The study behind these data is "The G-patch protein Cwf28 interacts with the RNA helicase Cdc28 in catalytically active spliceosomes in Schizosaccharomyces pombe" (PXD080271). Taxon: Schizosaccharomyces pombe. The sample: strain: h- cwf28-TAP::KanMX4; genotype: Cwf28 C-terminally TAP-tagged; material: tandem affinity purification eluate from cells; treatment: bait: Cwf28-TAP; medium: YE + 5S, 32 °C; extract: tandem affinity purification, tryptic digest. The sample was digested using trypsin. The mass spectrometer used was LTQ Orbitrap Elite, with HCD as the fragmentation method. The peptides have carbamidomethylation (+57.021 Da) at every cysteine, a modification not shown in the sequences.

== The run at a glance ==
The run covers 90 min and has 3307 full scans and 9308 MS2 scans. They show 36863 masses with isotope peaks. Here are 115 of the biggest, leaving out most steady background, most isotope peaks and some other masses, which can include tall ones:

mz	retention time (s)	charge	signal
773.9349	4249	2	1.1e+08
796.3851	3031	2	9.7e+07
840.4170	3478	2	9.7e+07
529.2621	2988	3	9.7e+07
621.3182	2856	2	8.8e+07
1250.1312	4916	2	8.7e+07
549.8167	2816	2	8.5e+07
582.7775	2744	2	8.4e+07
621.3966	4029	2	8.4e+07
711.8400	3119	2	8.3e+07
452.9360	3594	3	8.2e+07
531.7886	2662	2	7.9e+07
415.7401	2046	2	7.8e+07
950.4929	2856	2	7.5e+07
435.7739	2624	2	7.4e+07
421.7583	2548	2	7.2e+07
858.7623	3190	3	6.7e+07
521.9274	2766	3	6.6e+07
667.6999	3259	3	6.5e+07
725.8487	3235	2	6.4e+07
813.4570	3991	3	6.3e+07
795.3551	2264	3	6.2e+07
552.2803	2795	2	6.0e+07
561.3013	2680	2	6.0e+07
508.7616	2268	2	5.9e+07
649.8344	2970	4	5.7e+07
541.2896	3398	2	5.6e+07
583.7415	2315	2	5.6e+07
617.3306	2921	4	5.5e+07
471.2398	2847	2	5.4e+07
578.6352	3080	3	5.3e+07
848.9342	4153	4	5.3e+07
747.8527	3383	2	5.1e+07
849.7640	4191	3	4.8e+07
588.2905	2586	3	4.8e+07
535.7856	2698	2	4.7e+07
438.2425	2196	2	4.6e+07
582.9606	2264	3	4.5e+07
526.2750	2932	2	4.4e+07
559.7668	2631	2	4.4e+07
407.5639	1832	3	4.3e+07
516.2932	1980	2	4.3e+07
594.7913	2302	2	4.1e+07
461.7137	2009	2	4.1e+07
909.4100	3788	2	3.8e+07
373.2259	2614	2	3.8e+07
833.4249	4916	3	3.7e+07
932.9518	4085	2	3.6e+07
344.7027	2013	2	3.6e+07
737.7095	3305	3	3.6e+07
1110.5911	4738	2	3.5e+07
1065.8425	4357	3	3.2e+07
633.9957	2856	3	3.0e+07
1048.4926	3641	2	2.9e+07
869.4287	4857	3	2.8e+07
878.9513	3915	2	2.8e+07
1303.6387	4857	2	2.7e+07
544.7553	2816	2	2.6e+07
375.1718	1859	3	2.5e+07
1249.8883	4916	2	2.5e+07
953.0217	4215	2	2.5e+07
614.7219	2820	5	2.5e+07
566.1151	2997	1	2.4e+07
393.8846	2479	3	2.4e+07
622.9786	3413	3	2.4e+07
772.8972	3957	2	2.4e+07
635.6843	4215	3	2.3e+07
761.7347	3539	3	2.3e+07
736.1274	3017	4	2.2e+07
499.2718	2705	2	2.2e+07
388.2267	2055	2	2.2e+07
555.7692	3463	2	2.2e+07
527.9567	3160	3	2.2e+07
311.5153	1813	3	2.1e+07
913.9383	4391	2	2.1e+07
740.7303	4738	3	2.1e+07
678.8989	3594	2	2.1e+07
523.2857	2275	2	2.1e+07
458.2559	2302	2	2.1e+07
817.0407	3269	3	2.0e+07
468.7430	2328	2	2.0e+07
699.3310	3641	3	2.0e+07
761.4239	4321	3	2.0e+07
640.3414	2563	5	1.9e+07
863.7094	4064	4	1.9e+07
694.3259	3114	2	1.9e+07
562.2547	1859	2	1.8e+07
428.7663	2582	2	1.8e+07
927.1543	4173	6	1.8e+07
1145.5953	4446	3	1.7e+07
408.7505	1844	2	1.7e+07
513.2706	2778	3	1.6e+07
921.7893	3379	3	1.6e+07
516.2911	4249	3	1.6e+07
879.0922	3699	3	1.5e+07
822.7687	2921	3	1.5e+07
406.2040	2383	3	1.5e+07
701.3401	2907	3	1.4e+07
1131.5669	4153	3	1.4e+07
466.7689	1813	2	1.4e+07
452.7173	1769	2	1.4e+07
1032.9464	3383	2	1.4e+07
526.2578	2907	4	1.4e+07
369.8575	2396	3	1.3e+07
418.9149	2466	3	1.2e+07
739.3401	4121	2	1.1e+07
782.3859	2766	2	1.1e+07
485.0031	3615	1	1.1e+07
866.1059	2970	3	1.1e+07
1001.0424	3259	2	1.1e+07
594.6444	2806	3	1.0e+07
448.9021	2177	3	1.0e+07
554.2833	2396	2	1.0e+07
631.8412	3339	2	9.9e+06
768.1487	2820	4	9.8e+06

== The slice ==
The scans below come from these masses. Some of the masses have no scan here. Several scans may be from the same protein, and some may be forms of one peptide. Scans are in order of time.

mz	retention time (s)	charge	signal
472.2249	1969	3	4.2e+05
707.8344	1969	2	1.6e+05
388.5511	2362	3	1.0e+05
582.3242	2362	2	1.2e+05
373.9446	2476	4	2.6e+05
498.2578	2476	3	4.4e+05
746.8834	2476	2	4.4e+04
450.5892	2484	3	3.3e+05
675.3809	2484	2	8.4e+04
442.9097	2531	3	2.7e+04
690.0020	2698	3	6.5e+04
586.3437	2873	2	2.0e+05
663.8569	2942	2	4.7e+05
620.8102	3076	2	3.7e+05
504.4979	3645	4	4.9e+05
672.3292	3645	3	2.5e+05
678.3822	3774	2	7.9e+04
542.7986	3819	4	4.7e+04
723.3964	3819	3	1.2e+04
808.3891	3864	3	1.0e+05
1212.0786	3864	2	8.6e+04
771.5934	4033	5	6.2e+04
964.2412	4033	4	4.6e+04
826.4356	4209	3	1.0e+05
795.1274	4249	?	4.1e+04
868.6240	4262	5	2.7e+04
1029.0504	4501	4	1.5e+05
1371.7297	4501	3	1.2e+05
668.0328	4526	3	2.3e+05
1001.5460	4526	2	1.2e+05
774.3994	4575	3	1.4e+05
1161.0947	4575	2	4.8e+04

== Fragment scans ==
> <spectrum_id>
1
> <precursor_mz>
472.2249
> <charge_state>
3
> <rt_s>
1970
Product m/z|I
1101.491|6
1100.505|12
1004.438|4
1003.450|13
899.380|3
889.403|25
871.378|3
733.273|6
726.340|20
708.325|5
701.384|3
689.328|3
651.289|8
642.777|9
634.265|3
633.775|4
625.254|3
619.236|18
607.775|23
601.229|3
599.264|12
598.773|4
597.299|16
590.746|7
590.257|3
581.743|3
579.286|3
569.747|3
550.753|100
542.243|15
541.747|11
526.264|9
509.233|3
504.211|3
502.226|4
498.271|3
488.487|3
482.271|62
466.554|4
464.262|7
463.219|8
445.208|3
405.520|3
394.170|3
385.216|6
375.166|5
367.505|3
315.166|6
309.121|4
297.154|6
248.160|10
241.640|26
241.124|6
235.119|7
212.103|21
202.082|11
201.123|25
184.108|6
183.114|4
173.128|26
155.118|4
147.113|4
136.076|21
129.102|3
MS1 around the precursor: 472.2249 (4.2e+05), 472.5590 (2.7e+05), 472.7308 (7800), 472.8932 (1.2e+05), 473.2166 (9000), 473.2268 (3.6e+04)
Potential peptides:
- LSNPNYEDPHTK: 99%
Peaks accounted for:
- 129.102: y1-H2O
- 136.076: imm(Y)
- 147.113: y1
- 173.128: a2
- 183.114: b2-H2O
- 184.108: y3-H2O++
- 201.123: b2
- 202.082: internal SN
- 212.103: internal NP
- 235.119: internal PH
- 241.640: y4++
- 248.160: y2
- 297.154: b3-H2O
- 315.166: b3
- 367.505: y9+++
- 375.166: internal PNY
- 385.216: y3
- 405.520: y10+++
- 445.208: y7++
- 464.262: y4-H2O
- 466.554: parent-NH3+++
- 482.271: y4
- 502.226: y8++
- 504.211: internal PNYE
- 509.233: b5-NH3
- 526.264: b5
- 541.747: y9-H2O++
- 542.243: y9-NH3++
- 550.753: y9++
- 579.286: y5-H2O
- 597.299: y5
- 598.773: y10-H2O++
- 599.264: y10-NH3++
- 607.775: y10++
- 619.236: internal PNYED
- 642.777: y11-NH3++
- 651.289: y11++
- 689.328: b6
- 708.325: y6-H2O
- 726.340: y6
- 889.403: y7
- 1003.450: y8
- 1100.505: y9

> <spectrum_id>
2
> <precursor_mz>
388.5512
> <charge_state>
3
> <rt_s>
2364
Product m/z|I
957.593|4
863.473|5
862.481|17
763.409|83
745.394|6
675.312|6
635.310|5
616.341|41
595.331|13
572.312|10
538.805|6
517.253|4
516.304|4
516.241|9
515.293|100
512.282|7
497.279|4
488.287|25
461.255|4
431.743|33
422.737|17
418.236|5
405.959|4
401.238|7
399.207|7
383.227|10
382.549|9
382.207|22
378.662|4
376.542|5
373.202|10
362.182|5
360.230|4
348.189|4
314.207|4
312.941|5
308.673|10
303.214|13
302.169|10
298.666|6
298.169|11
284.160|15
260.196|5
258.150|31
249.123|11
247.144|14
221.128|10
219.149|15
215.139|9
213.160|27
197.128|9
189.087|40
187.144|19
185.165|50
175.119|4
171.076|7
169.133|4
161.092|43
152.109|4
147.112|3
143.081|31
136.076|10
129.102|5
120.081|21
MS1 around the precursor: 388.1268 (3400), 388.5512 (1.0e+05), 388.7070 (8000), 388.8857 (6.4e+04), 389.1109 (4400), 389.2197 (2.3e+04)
Potential peptides:
- STIVFTPDRK: 99%
Peaks accounted for:
- 120.081: imm(F)
- 129.102: y1-H2O
- 147.112: y1
- 152.109: y2++
- 161.092: a2
- 171.076: b2-H2O
- 185.165: internal IV-CO
- 187.144: internal TI-CO
- 189.087: b2
- 197.128: internal TI-H2O
- 213.160: internal IV
- 215.139: internal TI
- 219.149: internal VF-CO
- 221.128: internal FT-CO
- 247.144: internal VF
- 249.123: internal FT
- 258.150: y4++
- 284.160: b3-H2O
- 302.169: b3
- 303.214: y2
- 308.673: y5++
- 314.207: internal TIV
- 348.189: internal VFT
- 360.230: internal IVF
- 373.202: y6-H2O++
- 382.207: y6++
- 382.549: parent-H2O+++
- 383.227: b4-H2O
- 401.238: b4
- 418.236: y3
- 422.737: y7-H2O++
- 431.743: y7++
- 488.287: y8++
- 497.279: y4-H2O
- 515.293: y4
- 538.805: y9++
- 616.341: y5
- 745.394: y6-H2O
- 763.409: y6
- 862.481: y7

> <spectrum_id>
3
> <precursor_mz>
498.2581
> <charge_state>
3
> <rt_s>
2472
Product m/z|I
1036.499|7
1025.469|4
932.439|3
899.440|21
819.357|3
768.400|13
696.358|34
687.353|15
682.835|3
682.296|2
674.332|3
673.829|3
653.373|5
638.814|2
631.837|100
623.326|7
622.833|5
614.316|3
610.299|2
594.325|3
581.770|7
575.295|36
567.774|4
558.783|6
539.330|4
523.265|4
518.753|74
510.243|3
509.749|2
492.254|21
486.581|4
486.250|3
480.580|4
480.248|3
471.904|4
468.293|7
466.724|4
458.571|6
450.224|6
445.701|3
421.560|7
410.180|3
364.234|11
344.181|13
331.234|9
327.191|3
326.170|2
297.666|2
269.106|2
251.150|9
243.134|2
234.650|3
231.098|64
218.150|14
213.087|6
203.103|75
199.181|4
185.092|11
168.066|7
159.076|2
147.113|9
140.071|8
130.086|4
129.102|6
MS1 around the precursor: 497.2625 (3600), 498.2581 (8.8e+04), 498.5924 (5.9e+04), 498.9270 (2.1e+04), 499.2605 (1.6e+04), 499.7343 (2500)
Potential peptides:
- TELLHMDNAHLAK: 99%
Peaks accounted for:
- 129.102: y1-H2O
- 130.086: y1-NH3
- 147.113: y1
- 203.103: a2
- 213.087: b2-H2O
- 218.150: y2
- 231.098: b2
- 234.650: y4++
- 243.134: internal EL
- 251.150: internal LH
- 269.106: internal HM
- 297.666: b5++
- 326.170: b3-H2O
- 327.191: y6++
- 331.234: y3
- 344.181: b3
- 364.234: internal LLH
- 421.560: y11+++
- 450.224: y8++
- 468.293: y4
- 492.254: parent-H2O+++
- 509.749: y9-H2O++
- 510.243: y9-NH3++
- 518.753: y9++
- 539.330: y5
- 575.295: y10++
- 581.770: b10++
- 594.325: b5
- 622.833: y11-H2O++
- 623.326: y11-NH3++
- 631.837: y11++
- 653.373: y6
- 673.829: b12++
- 674.332: b12++ isotope
- 687.353: y12-H2O++
- 696.358: y12++
- 768.400: y7
- 899.440: y8
- 1025.469: b9
- 1036.499: y9

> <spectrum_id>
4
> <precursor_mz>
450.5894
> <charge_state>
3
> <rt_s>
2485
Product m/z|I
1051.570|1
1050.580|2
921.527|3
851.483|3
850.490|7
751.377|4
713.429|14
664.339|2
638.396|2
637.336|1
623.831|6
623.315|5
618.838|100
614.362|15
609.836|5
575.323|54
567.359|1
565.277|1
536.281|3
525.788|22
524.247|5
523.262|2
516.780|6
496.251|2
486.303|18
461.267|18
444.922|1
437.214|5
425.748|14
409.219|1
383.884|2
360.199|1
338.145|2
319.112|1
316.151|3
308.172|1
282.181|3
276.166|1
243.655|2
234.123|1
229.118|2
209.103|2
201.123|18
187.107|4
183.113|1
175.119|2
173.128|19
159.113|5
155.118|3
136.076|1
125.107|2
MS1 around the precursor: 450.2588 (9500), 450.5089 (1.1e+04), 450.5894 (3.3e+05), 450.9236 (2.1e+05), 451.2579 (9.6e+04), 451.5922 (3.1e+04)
Potential peptides:
- LSVEAHVQPITR: 99%
Peaks accounted for:
- 159.113: internal SV-CO
- 173.128: a2
- 175.119: y1
- 183.113: b2-H2O
- 187.107: internal SV
- 201.123: b2
- 209.103: internal AH
- 229.118: internal VE
- 243.655: y4++
- 276.166: y2
- 282.181: b3-H2O
- 308.172: internal AHV
- 316.151: internal SVE
- 338.145: internal EAH
- 383.884: y10+++
- 425.748: y7++
- 437.214: internal VEAH
- 461.267: y8++
- 486.303: y4
- 516.780: y9-H2O++
- 525.788: y9++
- 575.323: y10++
- 609.836: y11-H2O++
- 614.362: y5
- 618.838: y11++
- 637.336: b6
- 713.429: y6
- 850.490: y7
- 921.527: y8

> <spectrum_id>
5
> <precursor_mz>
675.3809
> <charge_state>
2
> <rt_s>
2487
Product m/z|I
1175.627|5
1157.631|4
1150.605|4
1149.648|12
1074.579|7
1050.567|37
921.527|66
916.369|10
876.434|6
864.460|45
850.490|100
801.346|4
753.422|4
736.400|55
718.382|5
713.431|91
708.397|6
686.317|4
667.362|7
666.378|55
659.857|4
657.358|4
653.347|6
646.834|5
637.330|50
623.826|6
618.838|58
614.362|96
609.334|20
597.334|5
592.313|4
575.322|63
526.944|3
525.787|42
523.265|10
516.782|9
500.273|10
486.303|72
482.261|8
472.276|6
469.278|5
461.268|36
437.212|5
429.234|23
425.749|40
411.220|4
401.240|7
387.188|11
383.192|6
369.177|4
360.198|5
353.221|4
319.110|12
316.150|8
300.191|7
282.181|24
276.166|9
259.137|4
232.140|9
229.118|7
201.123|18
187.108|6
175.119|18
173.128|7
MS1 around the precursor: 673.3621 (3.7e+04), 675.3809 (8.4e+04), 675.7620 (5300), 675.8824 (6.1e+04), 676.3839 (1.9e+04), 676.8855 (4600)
Same neutral mass as scan 4, at another charge and at about the same time. Recurring here: scan 4's y6, y7, y7++, y8, y8++, y9++, y10++ and y11++.
Potential peptides:
- LSVEAHVQPITR: 99%
Peaks accounted for:
- 173.128: a2
- 175.119: y1
- 187.108: internal SV
- 201.123: b2
- 229.118: internal VE
- 259.137: y2-NH3
- 276.166: y2
- 282.181: b3-H2O
- 300.191: b3
- 316.150: internal SVE
- 387.188: internal SVEA
- 401.240: a4
- 411.220: b4-H2O
- 425.749: y7++
- 429.234: b4
- 437.212: internal VEAH
- 461.268: y8++
- 469.278: y4-NH3
- 472.276: a5
- 482.261: b5-H2O
- 486.303: y4
- 500.273: b5
- 516.782: y9-H2O++
- 525.787: y9++
- 575.322: y10++
- 597.334: y5-NH3
- 609.334: a6
- 614.362: y5
- 618.838: y11++
- 637.330: b6
- 666.378: parent-H2O++
- 713.431: y6
- 718.382: b7-H2O
- 736.400: b7
- 850.490: y7
- 864.460: b8
- 921.527: y8
- 1050.567: y9
- 1149.648: y10
- 1157.631: b11-H2O

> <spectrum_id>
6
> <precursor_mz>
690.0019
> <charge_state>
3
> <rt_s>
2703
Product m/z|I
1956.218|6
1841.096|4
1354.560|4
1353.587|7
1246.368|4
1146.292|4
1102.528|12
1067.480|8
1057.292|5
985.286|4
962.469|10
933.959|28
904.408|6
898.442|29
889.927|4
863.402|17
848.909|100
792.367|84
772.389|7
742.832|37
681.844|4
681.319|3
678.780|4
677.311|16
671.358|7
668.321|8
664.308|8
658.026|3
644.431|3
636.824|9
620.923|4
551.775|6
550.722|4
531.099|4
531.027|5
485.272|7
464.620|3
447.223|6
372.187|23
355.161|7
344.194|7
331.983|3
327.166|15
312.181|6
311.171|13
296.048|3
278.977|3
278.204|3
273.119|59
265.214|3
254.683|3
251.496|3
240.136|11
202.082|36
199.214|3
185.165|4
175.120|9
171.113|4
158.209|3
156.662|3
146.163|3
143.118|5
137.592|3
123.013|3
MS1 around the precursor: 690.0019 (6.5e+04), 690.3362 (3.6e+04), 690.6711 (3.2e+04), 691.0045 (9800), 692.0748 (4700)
Potential peptides:
- SNAVIVMGTQYYDGKEHR: 99%
Peaks accounted for:
- 143.118: internal AV-CO
- 171.113: internal AV
- 175.120: y1
- 202.082: b2
- 273.119: b3
- 312.181: y2
- 344.194: a4
- 355.161: b4-NH3
- 372.187: b4
- 485.272: b5
- 677.311: y11++
- 742.832: y12++
- 792.367: y13++
- 848.909: y14++
- 889.927: y15-NH3++
- 898.442: y15++
- 933.959: y16++
- 1067.480: y8

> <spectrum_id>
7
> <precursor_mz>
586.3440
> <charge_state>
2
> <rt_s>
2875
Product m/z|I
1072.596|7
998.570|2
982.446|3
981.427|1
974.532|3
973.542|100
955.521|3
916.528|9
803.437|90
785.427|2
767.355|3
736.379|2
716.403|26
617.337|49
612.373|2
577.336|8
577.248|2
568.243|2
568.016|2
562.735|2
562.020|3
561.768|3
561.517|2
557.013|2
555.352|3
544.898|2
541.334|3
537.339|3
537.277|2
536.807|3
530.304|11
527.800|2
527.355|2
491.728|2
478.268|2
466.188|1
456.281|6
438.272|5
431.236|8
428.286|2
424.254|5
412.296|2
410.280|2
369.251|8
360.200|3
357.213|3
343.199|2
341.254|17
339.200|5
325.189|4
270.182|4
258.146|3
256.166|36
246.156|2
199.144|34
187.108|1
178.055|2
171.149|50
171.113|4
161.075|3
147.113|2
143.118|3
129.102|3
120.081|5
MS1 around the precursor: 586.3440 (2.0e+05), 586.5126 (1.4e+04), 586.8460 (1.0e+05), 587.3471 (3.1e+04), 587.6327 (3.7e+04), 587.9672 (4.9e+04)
Potential peptides:
- VVGLSVSVANAR: 99%
Peaks accounted for:
- 143.118: internal GL-CO
- 171.113: internal GL
- 171.149: a2
- 187.108: internal SV
- 199.144: b2
- 246.156: y2
- 256.166: b3
- 258.146: internal GLS
- 270.182: internal VGL
- 341.254: a4
- 357.213: internal VGLS
- 360.200: y3
- 369.251: b4
- 428.286: a5
- 431.236: y4
- 438.272: b5-H2O
- 456.281: b5
- 478.268: y10-H2O++
- 527.355: a6
- 527.800: y11-H2O++
- 530.304: y5
- 536.807: y11++
- 537.339: b6-H2O
- 555.352: b6
- 577.336: parent-H2O++
- 617.337: y6
- 716.403: y7
- 785.427: y8-H2O
- 803.437: y8
- 916.528: y9
- 955.521: y10-H2O
- 973.542: y10

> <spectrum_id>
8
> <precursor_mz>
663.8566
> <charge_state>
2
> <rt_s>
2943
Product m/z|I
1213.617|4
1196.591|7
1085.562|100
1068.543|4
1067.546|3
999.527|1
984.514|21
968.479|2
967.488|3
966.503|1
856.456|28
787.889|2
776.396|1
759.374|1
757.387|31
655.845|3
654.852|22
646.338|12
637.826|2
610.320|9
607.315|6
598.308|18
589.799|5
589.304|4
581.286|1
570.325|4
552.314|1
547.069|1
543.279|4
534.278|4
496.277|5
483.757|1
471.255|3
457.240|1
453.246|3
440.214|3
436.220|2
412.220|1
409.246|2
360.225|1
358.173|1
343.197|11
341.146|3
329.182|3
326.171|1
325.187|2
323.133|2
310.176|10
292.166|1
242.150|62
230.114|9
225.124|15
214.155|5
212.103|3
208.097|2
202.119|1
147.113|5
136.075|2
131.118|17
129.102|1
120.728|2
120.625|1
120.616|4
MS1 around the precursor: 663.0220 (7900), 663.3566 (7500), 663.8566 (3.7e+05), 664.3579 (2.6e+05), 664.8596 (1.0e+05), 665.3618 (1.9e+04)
Potential peptides:
- IQTQVFNSVYK: 99%
Peaks accounted for:
- 129.102: y1-H2O
- 136.075: imm(Y)
- 147.113: y1
- 202.119: internal QT-CO
- 212.103: internal QT-H2O
- 214.155: a2
- 225.124: b2-NH3
- 230.114: internal QT
- 242.150: b2
- 292.166: y2-H2O
- 310.176: y2
- 325.187: b3-H2O
- 326.171: b3-NH3
- 329.182: internal TQV
- 343.197: b3
- 358.173: internal QTQ
- 409.246: y3
- 453.246: b4-H2O
- 457.240: internal QTQV
- 471.255: b4
- 483.757: y8-H2O++
- 496.277: y4
- 534.278: y9-H2O++
- 543.279: y9++
- 552.314: b5-H2O
- 570.325: b5
- 598.308: y10-H2O++
- 607.315: y10++
- 610.320: y5
- 654.852: parent-H2O++
- 757.387: y6
- 856.456: y7
- 966.503: y8-H2O
- 967.488: y8-NH3
- 984.514: y8
- 999.527: b9-H2O
- 1067.546: y9-H2O
- 1068.543: y9-NH3
- 1085.562: y9
- 1196.591: y10-NH3
- 1213.617: y10

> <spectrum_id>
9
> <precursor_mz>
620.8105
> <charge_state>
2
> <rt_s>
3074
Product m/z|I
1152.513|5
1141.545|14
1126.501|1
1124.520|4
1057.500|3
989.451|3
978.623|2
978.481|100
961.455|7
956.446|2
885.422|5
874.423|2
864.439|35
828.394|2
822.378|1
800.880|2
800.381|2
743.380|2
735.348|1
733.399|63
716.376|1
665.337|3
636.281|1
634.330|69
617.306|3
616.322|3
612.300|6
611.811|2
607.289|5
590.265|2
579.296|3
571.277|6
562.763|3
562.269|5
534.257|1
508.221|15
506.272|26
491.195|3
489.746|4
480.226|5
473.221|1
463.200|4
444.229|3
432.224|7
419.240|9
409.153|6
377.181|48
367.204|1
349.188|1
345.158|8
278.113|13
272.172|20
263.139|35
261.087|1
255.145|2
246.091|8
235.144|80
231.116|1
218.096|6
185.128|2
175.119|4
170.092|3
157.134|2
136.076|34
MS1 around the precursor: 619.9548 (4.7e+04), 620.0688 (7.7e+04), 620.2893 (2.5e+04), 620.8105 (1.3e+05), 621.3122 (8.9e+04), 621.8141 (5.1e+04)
Potential peptides:
- VYNMVQSFPR: 99%
Peaks accounted for:
- 136.076: imm(Y)
- 175.119: y1
- 218.096: internal NM-CO
- 231.116: internal MV
- 235.144: a2
- 246.091: internal NM
- 255.145: y2-NH3
- 263.139: b2
- 272.172: y2
- 278.113: internal YN
- 345.158: internal NMV
- 349.188: a3
- 367.204: y6++
- 377.181: b3
- 409.153: internal YNM
- 419.240: y3
- 473.221: internal NMVQ
- 480.226: a4
- 489.746: y8++
- 491.195: b4-NH3
- 506.272: y4
- 508.221: b4
- 562.269: y9-H2O++
- 562.763: y9-NH3++
- 571.277: y9++
- 579.296: a5
- 590.265: b5-NH3
- 607.289: b5
- 612.300: parent-NH3++
- 616.322: y5-H2O
- 617.306: y5-NH3
- 634.330: y5
- 716.376: y6-NH3
- 733.399: y6
- 735.348: b6
- 822.378: b7
- 864.439: y7
- 961.455: y8-NH3
- 978.481: y8
- 1124.520: y9-NH3
- 1141.545: y9

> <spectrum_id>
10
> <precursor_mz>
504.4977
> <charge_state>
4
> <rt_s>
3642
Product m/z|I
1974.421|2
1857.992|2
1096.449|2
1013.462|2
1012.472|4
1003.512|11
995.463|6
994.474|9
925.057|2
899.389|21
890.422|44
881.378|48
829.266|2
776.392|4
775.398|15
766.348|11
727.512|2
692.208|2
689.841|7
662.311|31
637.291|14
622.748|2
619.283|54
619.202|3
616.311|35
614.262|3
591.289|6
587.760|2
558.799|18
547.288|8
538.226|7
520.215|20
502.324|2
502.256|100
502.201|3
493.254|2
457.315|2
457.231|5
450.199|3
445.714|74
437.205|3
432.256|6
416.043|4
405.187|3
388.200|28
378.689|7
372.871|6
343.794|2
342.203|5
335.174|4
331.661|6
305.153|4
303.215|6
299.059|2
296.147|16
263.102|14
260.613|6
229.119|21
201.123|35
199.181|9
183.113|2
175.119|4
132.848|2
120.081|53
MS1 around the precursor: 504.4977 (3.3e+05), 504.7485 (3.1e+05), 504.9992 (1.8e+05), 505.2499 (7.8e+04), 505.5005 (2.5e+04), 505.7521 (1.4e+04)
Potential peptides:
- EGVHDVFDIIDLDDEKR: 99%
Peaks accounted for:
- 120.081: imm(F)
- 175.119: y1
- 201.123: internal DI-CO
- 229.119: internal DI
- 260.613: b5-H2O++
- 263.102: internal FD
- 303.215: y2
- 331.661: y5++
- 335.174: y8+++
- 342.203: internal DII
- 372.871: y9+++
- 388.200: y6++
- 405.187: b4-H2O
- 432.256: y3
- 437.205: y7-NH3++
- 445.714: y7++
- 450.199: b8++
- 457.231: internal DIID
- 493.254: y12+++
- 502.256: y8++
- 520.215: b5-H2O
- 538.226: b5
- 547.288: y4
- 558.799: y9++
- 616.311: y10++
- 619.283: b6-H2O
- 637.291: b6
- 662.311: y5
- 689.841: y11++
- 766.348: b7-H2O
- 775.398: y6
- 881.378: b8-H2O
- 890.422: y7
- 899.389: b8
- 994.474: b9-H2O
- 1003.512: y8
- 1012.472: b9

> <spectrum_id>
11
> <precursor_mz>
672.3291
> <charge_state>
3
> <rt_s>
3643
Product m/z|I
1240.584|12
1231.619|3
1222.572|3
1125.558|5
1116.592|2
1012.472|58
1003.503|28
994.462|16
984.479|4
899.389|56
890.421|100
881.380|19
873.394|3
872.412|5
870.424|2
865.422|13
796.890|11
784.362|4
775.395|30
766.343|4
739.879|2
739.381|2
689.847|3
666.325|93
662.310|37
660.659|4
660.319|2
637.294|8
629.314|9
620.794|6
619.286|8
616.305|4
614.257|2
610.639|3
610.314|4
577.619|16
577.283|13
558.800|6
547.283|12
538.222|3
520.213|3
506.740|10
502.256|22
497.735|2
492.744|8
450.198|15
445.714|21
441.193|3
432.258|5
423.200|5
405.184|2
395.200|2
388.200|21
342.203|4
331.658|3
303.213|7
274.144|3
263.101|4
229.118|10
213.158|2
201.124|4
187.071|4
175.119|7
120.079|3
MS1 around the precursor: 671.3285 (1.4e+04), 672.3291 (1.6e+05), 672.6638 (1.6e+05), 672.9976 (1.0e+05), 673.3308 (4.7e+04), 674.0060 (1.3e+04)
The same neutral mass as scan 10, at another charge and at about the same time. Recurring here: that scan's y6++, y7, y7++, y8, y8++, y9++, y10++ and y11++.
Potential peptides:
- EGVHDVFDIIDLDDEKR: 99%
Peaks accounted for:
- 120.079: imm(F)
- 175.119: y1
- 187.071: b2
- 201.124: internal DI-CO
- 229.118: internal DI
- 263.101: internal FD
- 274.144: y4++
- 303.213: y2
- 331.658: y5++
- 342.203: internal DII
- 388.200: y6++
- 395.200: a4
- 405.184: b4-H2O
- 423.200: b4
- 432.258: y3
- 441.193: b8-H2O++
- 445.714: y7++
- 450.198: b8++
- 497.735: b9-H2O++
- 502.256: y8++
- 506.740: b9++
- 520.213: b5-H2O
- 538.222: b5
- 547.283: y4
- 558.800: y9++
- 577.283: y14+++
- 577.619: y14+++ isotope
- 616.305: y10++
- 619.286: b6-H2O
- 620.794: b11++
- 629.314: y16+++
- 637.294: b6
- 662.310: y5
- 666.325: parent-H2O+++
- 689.847: y11++
- 739.381: y12++
- 739.879: y12++ isotope
- 775.395: y6
- 784.362: b7
- 796.890: y13++
- 865.422: y14++
- 872.412: y7-H2O
- 873.394: y7-NH3
- 881.380: b8-H2O
- 890.421: y7
- 899.389: b8
- 984.479: a9
- 994.462: b9-H2O
- 1003.503: y8
- 1012.472: b9
- 1116.592: y9
- 1125.558: b10
- 1222.572: b11-H2O
- 1231.619: y10
- 1240.584: b11

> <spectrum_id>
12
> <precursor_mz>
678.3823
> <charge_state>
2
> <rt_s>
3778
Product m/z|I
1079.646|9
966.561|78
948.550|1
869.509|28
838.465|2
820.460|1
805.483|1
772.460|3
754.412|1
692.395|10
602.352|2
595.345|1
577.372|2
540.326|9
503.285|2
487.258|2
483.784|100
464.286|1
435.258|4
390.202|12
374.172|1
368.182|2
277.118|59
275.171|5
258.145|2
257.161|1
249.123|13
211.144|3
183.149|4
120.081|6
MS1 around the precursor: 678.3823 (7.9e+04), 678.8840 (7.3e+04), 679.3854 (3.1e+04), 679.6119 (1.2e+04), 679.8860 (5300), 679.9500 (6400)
Potential peptides:
- FELPPGLVIDQK: 99%
Peaks accounted for:
- 120.081: imm(F)
- 183.149: internal LP-CO
- 211.144: internal LP
- 249.123: a2
- 257.161: y2-H2O
- 258.145: y2-NH3
- 275.171: y2
- 277.118: b2
- 390.202: b3
- 435.258: y8++
- 464.286: internal PPGLV
- 483.784: y9++
- 487.258: b4
- 503.285: y4
- 540.326: y10++
- 577.372: internal PPGLVI
- 595.345: internal PGLVID
- 602.352: y5
- 754.412: b7
- 772.460: y7
- 869.509: y8
- 948.550: b9-H2O
- 966.561: b9
- 1079.646: y10

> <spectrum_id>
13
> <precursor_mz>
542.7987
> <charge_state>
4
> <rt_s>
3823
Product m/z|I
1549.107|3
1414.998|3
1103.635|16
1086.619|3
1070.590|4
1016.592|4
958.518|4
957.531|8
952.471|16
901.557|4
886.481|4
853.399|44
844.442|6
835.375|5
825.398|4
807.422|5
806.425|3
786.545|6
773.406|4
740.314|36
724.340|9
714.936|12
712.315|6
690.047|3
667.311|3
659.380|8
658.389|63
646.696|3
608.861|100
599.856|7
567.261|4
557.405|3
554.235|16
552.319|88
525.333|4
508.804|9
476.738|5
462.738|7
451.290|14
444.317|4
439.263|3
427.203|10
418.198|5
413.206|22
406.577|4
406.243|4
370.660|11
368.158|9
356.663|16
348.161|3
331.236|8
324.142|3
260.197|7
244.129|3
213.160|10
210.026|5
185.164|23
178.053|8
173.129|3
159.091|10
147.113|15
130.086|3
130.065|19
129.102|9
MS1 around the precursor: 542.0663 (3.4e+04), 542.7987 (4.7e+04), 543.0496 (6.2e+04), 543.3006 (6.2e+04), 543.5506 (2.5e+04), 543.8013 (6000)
Potential peptides:
- TEHWWLVISDDKTLLAIK: 99%
Peaks accounted for:
- 129.102: y1-H2O
- 130.086: y1-NH3
- 147.113: y1
- 159.091: imm(W)
- 185.164: internal LV-CO
- 213.160: internal LV
- 244.129: internal DK
- 260.197: y2
- 324.142: internal HW
- 331.236: y3
- 368.158: b3
- 370.660: b5++
- 406.243: y11+++
- 406.577: y11+++ isotope
- 418.198: b6-H2O++
- 427.203: b6++
- 439.263: y12+++
- 444.317: y4
- 451.290: y8++
- 476.738: b7++
- 508.804: y9++
- 552.319: y10++
- 554.235: b4
- 557.405: y5
- 599.856: y11-H2O++
- 608.861: y11++
- 646.696: y16+++
- 658.389: y12++
- 714.936: y13++
- 740.314: b5
- 786.545: y7
- 853.399: b6
- 952.471: b7
- 1016.592: y9
- 1086.619: y10-NH3
- 1103.635: y10

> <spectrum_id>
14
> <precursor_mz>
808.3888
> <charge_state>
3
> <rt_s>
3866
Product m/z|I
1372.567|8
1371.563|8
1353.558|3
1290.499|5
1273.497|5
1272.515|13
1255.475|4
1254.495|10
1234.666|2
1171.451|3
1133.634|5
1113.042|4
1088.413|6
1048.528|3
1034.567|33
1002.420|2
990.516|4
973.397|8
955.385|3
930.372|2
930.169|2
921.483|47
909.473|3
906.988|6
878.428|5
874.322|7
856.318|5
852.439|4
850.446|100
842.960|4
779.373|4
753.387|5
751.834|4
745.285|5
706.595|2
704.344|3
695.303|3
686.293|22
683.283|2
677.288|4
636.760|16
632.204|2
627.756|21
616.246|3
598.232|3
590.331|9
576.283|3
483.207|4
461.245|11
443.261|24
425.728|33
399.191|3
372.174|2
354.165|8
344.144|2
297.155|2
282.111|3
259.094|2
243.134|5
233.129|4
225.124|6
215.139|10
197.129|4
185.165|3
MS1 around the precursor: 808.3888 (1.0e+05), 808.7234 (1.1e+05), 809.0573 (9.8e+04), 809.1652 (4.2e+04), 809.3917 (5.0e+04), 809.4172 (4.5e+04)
Potential peptides:
- ELEEDEEVDTTVIAPYFPAQK: 99%
Peaks accounted for:
- 215.139: a2
- 225.124: b2-H2O
- 243.134: b2
- 259.094: internal EE
- 297.155: internal PAQ
- 344.144: internal EVD
- 354.165: b3-H2O
- 372.174: b3
- 425.728: y7++
- 443.261: y4
- 461.245: y8++
- 483.207: b4-H2O
- 576.283: internal PYFPA
- 590.331: y5
- 598.232: b5-H2O
- 616.246: b5
- 704.344: internal PYFPAQ
- 745.285: b6
- 753.387: y6
- 850.446: y7
- 856.318: b7-H2O
- 874.322: b7
- 921.483: y8
- 955.385: b8-H2O
- 973.397: b8
- 1034.567: y9
- 1088.413: b9
- 1133.634: y10
- 1171.451: b10-H2O
- 1234.666: y11
- 1272.515: b11-H2O
- 1371.563: b12-H2O
- 1372.567: b12-H2O isotope

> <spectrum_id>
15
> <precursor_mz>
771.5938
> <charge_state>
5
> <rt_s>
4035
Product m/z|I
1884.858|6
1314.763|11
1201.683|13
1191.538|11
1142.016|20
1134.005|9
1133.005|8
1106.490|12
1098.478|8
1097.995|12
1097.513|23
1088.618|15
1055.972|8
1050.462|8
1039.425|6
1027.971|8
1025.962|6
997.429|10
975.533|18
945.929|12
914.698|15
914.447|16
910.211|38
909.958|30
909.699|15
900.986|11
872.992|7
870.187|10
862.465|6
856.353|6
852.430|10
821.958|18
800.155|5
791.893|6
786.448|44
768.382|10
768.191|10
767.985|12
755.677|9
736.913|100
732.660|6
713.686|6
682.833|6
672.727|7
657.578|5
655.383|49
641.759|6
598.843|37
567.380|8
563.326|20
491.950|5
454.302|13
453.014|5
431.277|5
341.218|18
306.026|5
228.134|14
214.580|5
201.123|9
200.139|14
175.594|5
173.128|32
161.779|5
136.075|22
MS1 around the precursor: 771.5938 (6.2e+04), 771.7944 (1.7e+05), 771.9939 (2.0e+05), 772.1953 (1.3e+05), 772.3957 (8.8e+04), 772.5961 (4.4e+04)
Potential peptides:
- TVCAELALLHHWSQEDYGTAVYIAPIQEIVDRR: 90%
Peaks accounted for:
- 136.075: imm(Y)
- 173.128: a2
- 201.123: b2
- 563.326: y9++
- 598.843: y10++
- 655.383: y11++
- 736.913: y12++
- 767.985: parent-H2O^5
- 768.191: parent-NH3^5
- 786.448: y13++
- 821.958: y14++
- 900.986: y16++
- 945.929: b16++
- 1055.972: b18++
- 1097.513: b19-H2O++
- 1097.995: b19-NH3++
- 1106.490: b19++
- 1133.005: b20-H2O++
- 1142.016: b20++
- 1191.538: b21++

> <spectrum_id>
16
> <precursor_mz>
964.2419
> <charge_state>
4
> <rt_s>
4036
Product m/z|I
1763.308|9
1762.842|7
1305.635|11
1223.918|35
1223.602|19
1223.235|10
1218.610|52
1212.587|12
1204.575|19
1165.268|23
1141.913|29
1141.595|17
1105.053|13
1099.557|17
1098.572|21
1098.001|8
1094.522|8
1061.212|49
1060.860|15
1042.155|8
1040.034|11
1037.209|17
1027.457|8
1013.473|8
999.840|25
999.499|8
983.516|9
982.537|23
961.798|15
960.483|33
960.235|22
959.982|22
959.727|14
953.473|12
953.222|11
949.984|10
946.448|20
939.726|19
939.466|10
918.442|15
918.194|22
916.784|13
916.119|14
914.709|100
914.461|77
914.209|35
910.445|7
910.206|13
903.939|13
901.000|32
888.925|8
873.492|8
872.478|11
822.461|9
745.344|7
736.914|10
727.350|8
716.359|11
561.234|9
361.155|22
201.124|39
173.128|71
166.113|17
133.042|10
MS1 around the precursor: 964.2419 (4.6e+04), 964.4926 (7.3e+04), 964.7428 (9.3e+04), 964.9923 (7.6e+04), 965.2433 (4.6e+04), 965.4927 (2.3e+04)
Same neutral mass as scan 15, in a different charge state and at about the same time. Recurring here: scan 15's b2, y12++ and y16++.
Potential peptides:
- TVCAELALLHHWSQEDYGTAVYIAPIQEIVDRR: 99%
Peaks accounted for:
- 133.042: imm(C(cam))
- 166.113: y2++
- 173.128: a2
- 201.124: b2
- 361.155: b3
- 561.234: b5
- 716.359: b12++
- 727.350: b7-H2O
- 736.914: y12++
- 745.344: b7
- 872.478: y15++
- 901.000: y16++
- 910.445: b24+++
- 914.209: y31++++
- 914.461: y31++++ isotope
- 914.709: y31++++ 2nd isotope
- 916.119: y23+++
- 959.727: parent-H2O++++
- 959.982: parent-NH3++++
- 960.235: parent-NH3++++ isotope
- 960.483: parent-NH3++++ 2nd isotope
- 961.798: y24+++
- 982.537: y17++
- 999.499: y25+++
- 999.840: y25+++ isotope
- 1027.457: b17++
- 1037.209: y26+++
- 1040.034: y18++
- 1060.860: y27+++
- 1098.001: b19-NH3++
- 1098.572: y28+++
- 1141.595: y29+++
- 1165.268: y30+++
- 1218.610: y31+++

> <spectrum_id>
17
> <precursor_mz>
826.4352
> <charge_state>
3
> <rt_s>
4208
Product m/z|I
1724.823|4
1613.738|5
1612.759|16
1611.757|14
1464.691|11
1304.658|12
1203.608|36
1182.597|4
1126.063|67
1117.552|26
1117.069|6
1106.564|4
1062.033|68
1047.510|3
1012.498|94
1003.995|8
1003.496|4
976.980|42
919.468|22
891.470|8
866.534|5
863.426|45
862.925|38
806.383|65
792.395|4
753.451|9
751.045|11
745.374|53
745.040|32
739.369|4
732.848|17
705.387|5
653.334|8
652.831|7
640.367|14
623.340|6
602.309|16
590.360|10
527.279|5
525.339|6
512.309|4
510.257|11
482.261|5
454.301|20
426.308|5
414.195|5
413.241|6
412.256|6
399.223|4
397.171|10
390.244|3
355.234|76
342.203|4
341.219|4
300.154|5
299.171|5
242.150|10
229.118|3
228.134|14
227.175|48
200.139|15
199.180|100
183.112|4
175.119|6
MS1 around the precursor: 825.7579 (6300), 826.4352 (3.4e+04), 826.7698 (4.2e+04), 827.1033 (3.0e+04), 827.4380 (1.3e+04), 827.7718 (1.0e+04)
Potential peptides:
- LIQVADLIFCTPSQWDSLSKR: 99%
Peaks accounted for:
- 175.119: y1
- 199.180: a2
- 200.139: internal QV-CO
- 227.175: b2
- 228.134: internal QV
- 229.118: internal DL
- 242.150: internal IQ
- 299.171: internal QVA
- 300.154: internal ADL
- 341.219: internal IQV
- 342.203: internal DLI
- 355.234: b3
- 390.244: y3
- 399.223: internal VADL
- 412.256: internal IQVA
- 413.241: internal ADLI
- 414.195: internal QVAD
- 426.308: a4
- 454.301: b4
- 525.339: b5
- 590.360: y5
- 602.309: y10++
- 623.340: b6-NH3
- 640.367: b6
- 652.831: y11++
- 653.334: y11++ isotope
- 705.387: y6
- 732.848: y12++
- 751.045: y19+++
- 753.451: b7
- 806.383: y13++
- 862.925: y14++
- 863.426: y14++ isotope
- 866.534: b8
- 891.470: y7
- 919.468: y15++
- 976.980: y16++
- 1003.496: y17-H2O++
- 1003.995: y17-H2O++ isotope
- 1012.498: y17++
- 1062.033: y18++
- 1106.564: y9
- 1117.552: y19-NH3++
- 1126.063: y19++
- 1182.597: y20++
- 1203.608: y10
- 1304.658: y11
- 1464.691: y12
- 1611.757: y13
- 1612.759: y13 isotope

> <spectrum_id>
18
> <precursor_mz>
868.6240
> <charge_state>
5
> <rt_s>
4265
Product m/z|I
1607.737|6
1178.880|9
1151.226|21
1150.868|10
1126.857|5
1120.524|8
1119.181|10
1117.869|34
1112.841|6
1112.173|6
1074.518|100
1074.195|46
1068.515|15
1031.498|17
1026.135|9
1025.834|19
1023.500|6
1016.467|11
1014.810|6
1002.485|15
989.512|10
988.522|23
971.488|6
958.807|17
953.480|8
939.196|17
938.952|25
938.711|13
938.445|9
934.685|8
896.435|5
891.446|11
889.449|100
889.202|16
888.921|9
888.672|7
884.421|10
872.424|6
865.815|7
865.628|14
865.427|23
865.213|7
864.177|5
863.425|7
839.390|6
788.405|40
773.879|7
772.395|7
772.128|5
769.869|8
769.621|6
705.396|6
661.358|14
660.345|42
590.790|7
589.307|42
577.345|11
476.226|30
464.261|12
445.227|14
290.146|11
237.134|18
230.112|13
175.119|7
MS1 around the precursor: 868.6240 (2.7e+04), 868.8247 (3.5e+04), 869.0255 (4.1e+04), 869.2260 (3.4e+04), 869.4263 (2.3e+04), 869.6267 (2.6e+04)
Potential peptides:
- VHNLLGACVDTLSSEGHLIACIRPMEMSQMVTQALWDR: 90%
Peaks accounted for:
- 175.119: y1
- 230.112: internal TQ
- 237.134: b2
- 290.146: y2
- 445.227: y7++
- 464.261: b4
- 476.226: y3
- 577.345: b5
- 589.307: y4
- 590.790: b11++
- 660.345: y5
- 705.396: b7
- 788.405: y6
- 865.213: parent-NH3^5
- 865.427: b8
- 872.424: y7-NH3
- 889.449: y7
- 958.807: b26+++
- 971.488: y8-NH3
- 988.522: y8
- 1002.485: b27+++
- 1031.498: b28+++
- 1074.195: b29+++
- 1117.869: b30+++
- 1150.868: b31+++

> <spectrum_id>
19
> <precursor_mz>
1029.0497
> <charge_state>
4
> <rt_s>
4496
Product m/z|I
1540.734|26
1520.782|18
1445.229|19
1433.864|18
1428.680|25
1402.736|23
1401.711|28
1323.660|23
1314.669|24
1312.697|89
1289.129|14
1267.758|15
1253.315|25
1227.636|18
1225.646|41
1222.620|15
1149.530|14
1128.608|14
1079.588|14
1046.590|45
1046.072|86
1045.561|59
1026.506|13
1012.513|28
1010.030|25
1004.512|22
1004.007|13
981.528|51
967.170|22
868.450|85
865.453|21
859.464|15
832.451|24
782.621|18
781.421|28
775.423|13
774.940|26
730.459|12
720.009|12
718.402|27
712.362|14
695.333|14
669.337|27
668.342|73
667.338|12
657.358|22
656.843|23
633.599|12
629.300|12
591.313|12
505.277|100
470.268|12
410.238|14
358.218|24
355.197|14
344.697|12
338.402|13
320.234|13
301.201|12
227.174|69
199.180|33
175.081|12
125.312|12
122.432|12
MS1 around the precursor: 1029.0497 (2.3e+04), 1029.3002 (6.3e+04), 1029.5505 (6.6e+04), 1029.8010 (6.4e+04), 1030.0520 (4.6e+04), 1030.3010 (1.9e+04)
Potential peptides:
- LIMPEKFPAPTPLLDLQNAPVSSLNNPSFISLYPNFK: 90%
Peaks accounted for:
- 199.180: a2
- 227.174: b2
- 355.197: internal PEK
- 358.218: b3
- 505.277: y4
- 656.843: y11++
- 668.342: y5
- 718.402: b13++
- 774.940: b14++
- 781.421: y6
- 832.451: b15++
- 859.464: b7
- 868.450: y7
- 981.528: y8
- 1004.007: y18-NH3++
- 1004.512: y18-NH3++ isotope
- 1010.030: b18++
- 1012.513: y18++
- 1045.561: b19++
- 1128.608: y9
- 1225.646: b11
- 1312.697: y11

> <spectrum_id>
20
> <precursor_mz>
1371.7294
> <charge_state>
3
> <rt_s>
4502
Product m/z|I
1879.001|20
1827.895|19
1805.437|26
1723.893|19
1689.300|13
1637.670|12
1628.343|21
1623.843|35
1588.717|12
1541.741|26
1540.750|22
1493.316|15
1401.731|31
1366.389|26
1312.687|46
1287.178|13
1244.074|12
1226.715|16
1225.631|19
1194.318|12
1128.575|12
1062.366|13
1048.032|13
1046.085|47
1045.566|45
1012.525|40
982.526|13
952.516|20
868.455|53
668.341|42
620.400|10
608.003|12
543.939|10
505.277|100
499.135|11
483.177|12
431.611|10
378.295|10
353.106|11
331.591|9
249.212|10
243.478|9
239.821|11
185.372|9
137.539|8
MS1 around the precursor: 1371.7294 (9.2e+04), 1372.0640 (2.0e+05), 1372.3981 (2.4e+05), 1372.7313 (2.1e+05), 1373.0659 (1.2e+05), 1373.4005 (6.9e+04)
The same neutral mass as scan 19, at another charge and at about the same time. Recurring here: that scan's b19++, y4, y5, y7, y11 and y18++.
Potential peptides:
- LIMPEKFPAPTPLLDLQNAPVSSLNNPSFISLYPNFK: 90%
Peaks accounted for:
- 505.277: y4
- 668.341: y5
- 868.455: y7
- 1012.525: y18++
- 1045.566: b19++
- 1048.032: y19++
- 1225.631: y22++
- 1312.687: y11
- 1493.316: b28++
- 1540.750: y13
- 1541.741: y13 isotope
- 1723.893: y15-NH3
- 1827.895: y16

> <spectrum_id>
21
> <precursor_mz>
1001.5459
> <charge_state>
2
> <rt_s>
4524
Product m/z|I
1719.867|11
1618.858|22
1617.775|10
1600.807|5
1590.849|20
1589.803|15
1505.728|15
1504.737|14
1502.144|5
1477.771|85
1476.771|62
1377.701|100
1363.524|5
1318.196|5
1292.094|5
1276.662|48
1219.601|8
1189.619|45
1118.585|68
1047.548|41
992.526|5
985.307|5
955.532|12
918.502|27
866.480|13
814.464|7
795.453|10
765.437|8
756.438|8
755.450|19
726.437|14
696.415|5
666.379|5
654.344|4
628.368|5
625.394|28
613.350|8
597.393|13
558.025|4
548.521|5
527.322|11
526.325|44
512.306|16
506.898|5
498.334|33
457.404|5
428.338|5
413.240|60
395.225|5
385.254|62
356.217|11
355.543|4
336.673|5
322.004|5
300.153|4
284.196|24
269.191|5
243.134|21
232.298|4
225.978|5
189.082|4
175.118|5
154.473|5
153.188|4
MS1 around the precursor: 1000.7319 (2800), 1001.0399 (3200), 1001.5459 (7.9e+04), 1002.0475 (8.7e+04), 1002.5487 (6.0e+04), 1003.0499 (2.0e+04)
Potential peptides:
- GLLEIVTSAAEYEQLPIR: 99%
Peaks accounted for:
- 175.118: y1
- 243.134: internal LE
- 284.196: b3
- 356.217: internal LLE
- 385.254: y3
- 395.225: b4-H2O
- 413.240: b4
- 498.334: y4
- 526.325: b5
- 597.393: a6
- 625.394: b6
- 726.437: b7
- 755.450: y6
- 795.453: b8-H2O
- 918.502: y7
- 955.532: b10
- 992.526: parent-H2O++
- 1047.548: y8
- 1118.585: y9
- 1189.619: y10
- 1276.662: y11
- 1377.701: y12
- 1476.771: y13
- 1477.771: y13 isotope
- 1504.737: b14
- 1505.728: b14 isotope
- 1600.807: b15-NH3

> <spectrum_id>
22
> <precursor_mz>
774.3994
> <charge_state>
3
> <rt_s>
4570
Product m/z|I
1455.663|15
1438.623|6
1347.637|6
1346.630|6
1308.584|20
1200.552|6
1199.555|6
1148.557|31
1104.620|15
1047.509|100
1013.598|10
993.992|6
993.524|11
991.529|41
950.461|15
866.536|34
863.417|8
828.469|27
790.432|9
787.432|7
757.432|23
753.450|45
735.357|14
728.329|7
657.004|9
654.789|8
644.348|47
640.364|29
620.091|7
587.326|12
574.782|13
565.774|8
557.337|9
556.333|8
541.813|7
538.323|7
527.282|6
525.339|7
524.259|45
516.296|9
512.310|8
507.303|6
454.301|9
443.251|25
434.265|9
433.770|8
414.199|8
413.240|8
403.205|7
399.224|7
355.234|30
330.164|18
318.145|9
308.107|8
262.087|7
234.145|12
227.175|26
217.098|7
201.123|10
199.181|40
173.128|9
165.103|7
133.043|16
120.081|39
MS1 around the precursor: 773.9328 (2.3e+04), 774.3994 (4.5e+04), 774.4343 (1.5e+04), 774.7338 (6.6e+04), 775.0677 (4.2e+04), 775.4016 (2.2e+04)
Compared with scan 17, the neutral mass is about 156.11 Da lighter. Shared peaks include scan 17's b2, b3, b4, b5, b6, b7 and b8. Moved by the same mass, divided by the ion's charge: scan 17's y7 to 735.357 (y6 here), y9 to 950.461 (y8 here), y10 to 1047.509 (y9 here), y10++ to 524.259 (y9++ here), y11 to 1148.557 (y10 here).
Potential peptides:
- LIQVADLIFCTPSQWDSLSK: 99%
Peaks accounted for:
- 120.081: imm(F)
- 133.043: imm(C(cam))
- 199.181: a2
- 227.175: b2
- 234.145: y2
- 262.087: internal CT
- 308.107: internal FC
- 355.234: b3
- 399.224: internal VADL
- 413.240: internal ADLI
- 414.199: internal QVAD
- 434.265: y4
- 454.301: b4
- 524.259: y9++
- 525.339: b5
- 565.774: y10-H2O++
- 574.782: y10++
- 640.364: b6
- 654.789: y11++
- 728.329: y12++
- 735.357: y6
- 753.450: b7
- 863.417: y7
- 866.536: b8
- 950.461: y8
- 1013.598: b9
- 1047.509: y9
- 1148.557: y10
- 1308.584: y11
- 1438.623: y12-NH3
- 1455.663: y12
Probably co-isolated: SLELLYALGALNNR, 2+, precursor 773.93. Ions: b2 201.123, b3 330.164, y3 403.205, b4 443.251, b5 556.333, y5 587.326, y6 644.348, y7 757.432, b7 790.432, y8 828.469, y9 991.529, y10 1104.620

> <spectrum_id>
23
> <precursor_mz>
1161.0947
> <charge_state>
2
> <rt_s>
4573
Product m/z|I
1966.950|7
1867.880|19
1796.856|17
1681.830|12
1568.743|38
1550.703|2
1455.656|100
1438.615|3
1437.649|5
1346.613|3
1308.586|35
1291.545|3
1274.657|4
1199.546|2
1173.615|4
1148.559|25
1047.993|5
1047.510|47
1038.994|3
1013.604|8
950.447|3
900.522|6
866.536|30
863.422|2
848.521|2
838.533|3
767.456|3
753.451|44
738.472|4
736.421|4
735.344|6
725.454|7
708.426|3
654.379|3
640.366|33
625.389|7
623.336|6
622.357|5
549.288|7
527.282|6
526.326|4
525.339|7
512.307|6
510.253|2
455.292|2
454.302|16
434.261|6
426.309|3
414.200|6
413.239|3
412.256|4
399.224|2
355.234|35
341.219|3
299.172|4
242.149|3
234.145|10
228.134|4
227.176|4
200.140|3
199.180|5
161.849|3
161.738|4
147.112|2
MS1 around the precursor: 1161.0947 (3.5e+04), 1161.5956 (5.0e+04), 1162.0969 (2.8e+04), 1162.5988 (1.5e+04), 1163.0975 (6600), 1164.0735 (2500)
The same neutral mass as scan 22, at another charge and at about the same time. Shared peaks include that scan's b9, y2, y4, y7, y9, y10, y11 and y12.
Potential peptides:
- LIQVADLIFCTPSQWDSLSK: 99%
Peaks accounted for:
- 147.112: y1
- 199.180: a2
- 200.140: internal QV-CO
- 227.176: b2
- 228.134: internal QV
- 234.145: y2
- 242.149: internal IQ
- 299.172: internal QVA
- 341.219: internal IQV
- 355.234: b3
- 399.224: internal VADL
- 412.256: internal IQVA
- 413.239: internal ADLI
- 414.200: internal QVAD
- 426.309: a4
- 434.261: y4
- 454.302: b4
- 525.339: b5
- 549.288: y5
- 622.357: b6-H2O
- 623.336: b6-NH3
- 640.366: b6
- 725.454: a7
- 736.421: b7-NH3
- 753.451: b7
- 848.521: b8-H2O
- 863.422: y7
- 866.536: b8
- 1013.604: b9
- 1047.510: y9
- 1148.559: y10
- 1308.586: y11
- 1437.649: y12-H2O
- 1455.656: y12
- 1568.743: y13
- 1681.830: y14
- 1796.856: y15
- 1867.880: y16
- 1966.950: y17

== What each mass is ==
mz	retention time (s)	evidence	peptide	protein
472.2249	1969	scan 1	LSNPNYEDPHTK	brr2
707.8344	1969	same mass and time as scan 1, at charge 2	LSNPNYEDPHTK	brr2
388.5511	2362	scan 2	STIVFTPDRK	brr2
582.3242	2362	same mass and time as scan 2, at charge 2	STIVFTPDRK	brr2
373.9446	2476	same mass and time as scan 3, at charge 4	TELLHMDNAHLAK	brr2
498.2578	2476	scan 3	TELLHMDNAHLAK	brr2
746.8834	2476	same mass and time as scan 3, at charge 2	TELLHMDNAHLAK	brr2
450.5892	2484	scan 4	LSVEAHVQPITR	brr2
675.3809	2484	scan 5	LSVEAHVQPITR	brr2
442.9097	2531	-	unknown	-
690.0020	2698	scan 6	SNAVIVMGTQYYDGKEHR	brr2
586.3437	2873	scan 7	VVGLSVSVANAR	brr2
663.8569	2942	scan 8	IQTQVFNSVYK	brr2
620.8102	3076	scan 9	VYNMVQSFPR	brr2
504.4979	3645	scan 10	EGVHDVFDIIDLDDEKR	brr2
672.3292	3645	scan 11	EGVHDVFDIIDLDDEKR	brr2
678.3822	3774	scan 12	FELPPGLVIDQK	brr2
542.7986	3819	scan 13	TEHWWLVISDDKTLLAIK	brr2
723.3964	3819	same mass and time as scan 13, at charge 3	TEHWWLVISDDKTLLAIK	brr2
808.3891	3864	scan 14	ELEEDEEVDTTVIAPYFPAQK	brr2
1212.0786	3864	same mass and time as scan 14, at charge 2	ELEEDEEVDTTVIAPYFPAQK	brr2
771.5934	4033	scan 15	TVCAELALLHHWSQEDYGTAVYIAPIQEIVDRR	brr2
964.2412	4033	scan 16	TVCAELALLHHWSQEDYGTAVYIAPIQEIVDRR	brr2
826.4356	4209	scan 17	LIQVADLIFCTPSQWDSLSKR	brr2
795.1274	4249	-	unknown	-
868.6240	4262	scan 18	VHNLLGACVDTLSSEGHLIACIRPMEMSQMVTQALWDR	brr2
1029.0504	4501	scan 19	LIMPEKFPAPTPLLDLQNAPVSSLNNPSFISLYPNFK	brr2
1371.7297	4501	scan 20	LIMPEKFPAPTPLLDLQNAPVSSLNNPSFISLYPNFK	brr2
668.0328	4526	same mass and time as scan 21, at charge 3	GLLEIVTSAAEYEQLPIR	brr2
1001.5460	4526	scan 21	GLLEIVTSAAEYEQLPIR	brr2
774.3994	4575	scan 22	LIQVADLIFCTPSQWDSLSK	brr2
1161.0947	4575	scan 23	LIQVADLIFCTPSQWDSLSK	brr2

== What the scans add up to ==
- Scans 1, 2, 3, 4, 5, 6, 7, 8, 9, 10, 11, 12, 13, 14, 15, 16, 17, 18, 19, 20, 21, 22 and 23: 18 peptides of Pre-mRNA-splicing factor brr2 (brr2, Q9UT24). These scans cover residues 1212-1233, 1327-1363, 1368-1378, 1394-1426, 1456-1476, 1525-1536, 1597-1606, 1693-1710, 1880-1897, 1915-1926, 1938-1949, 1955-1992, 2013-2042 and 2080-2118 of its 2176 residues.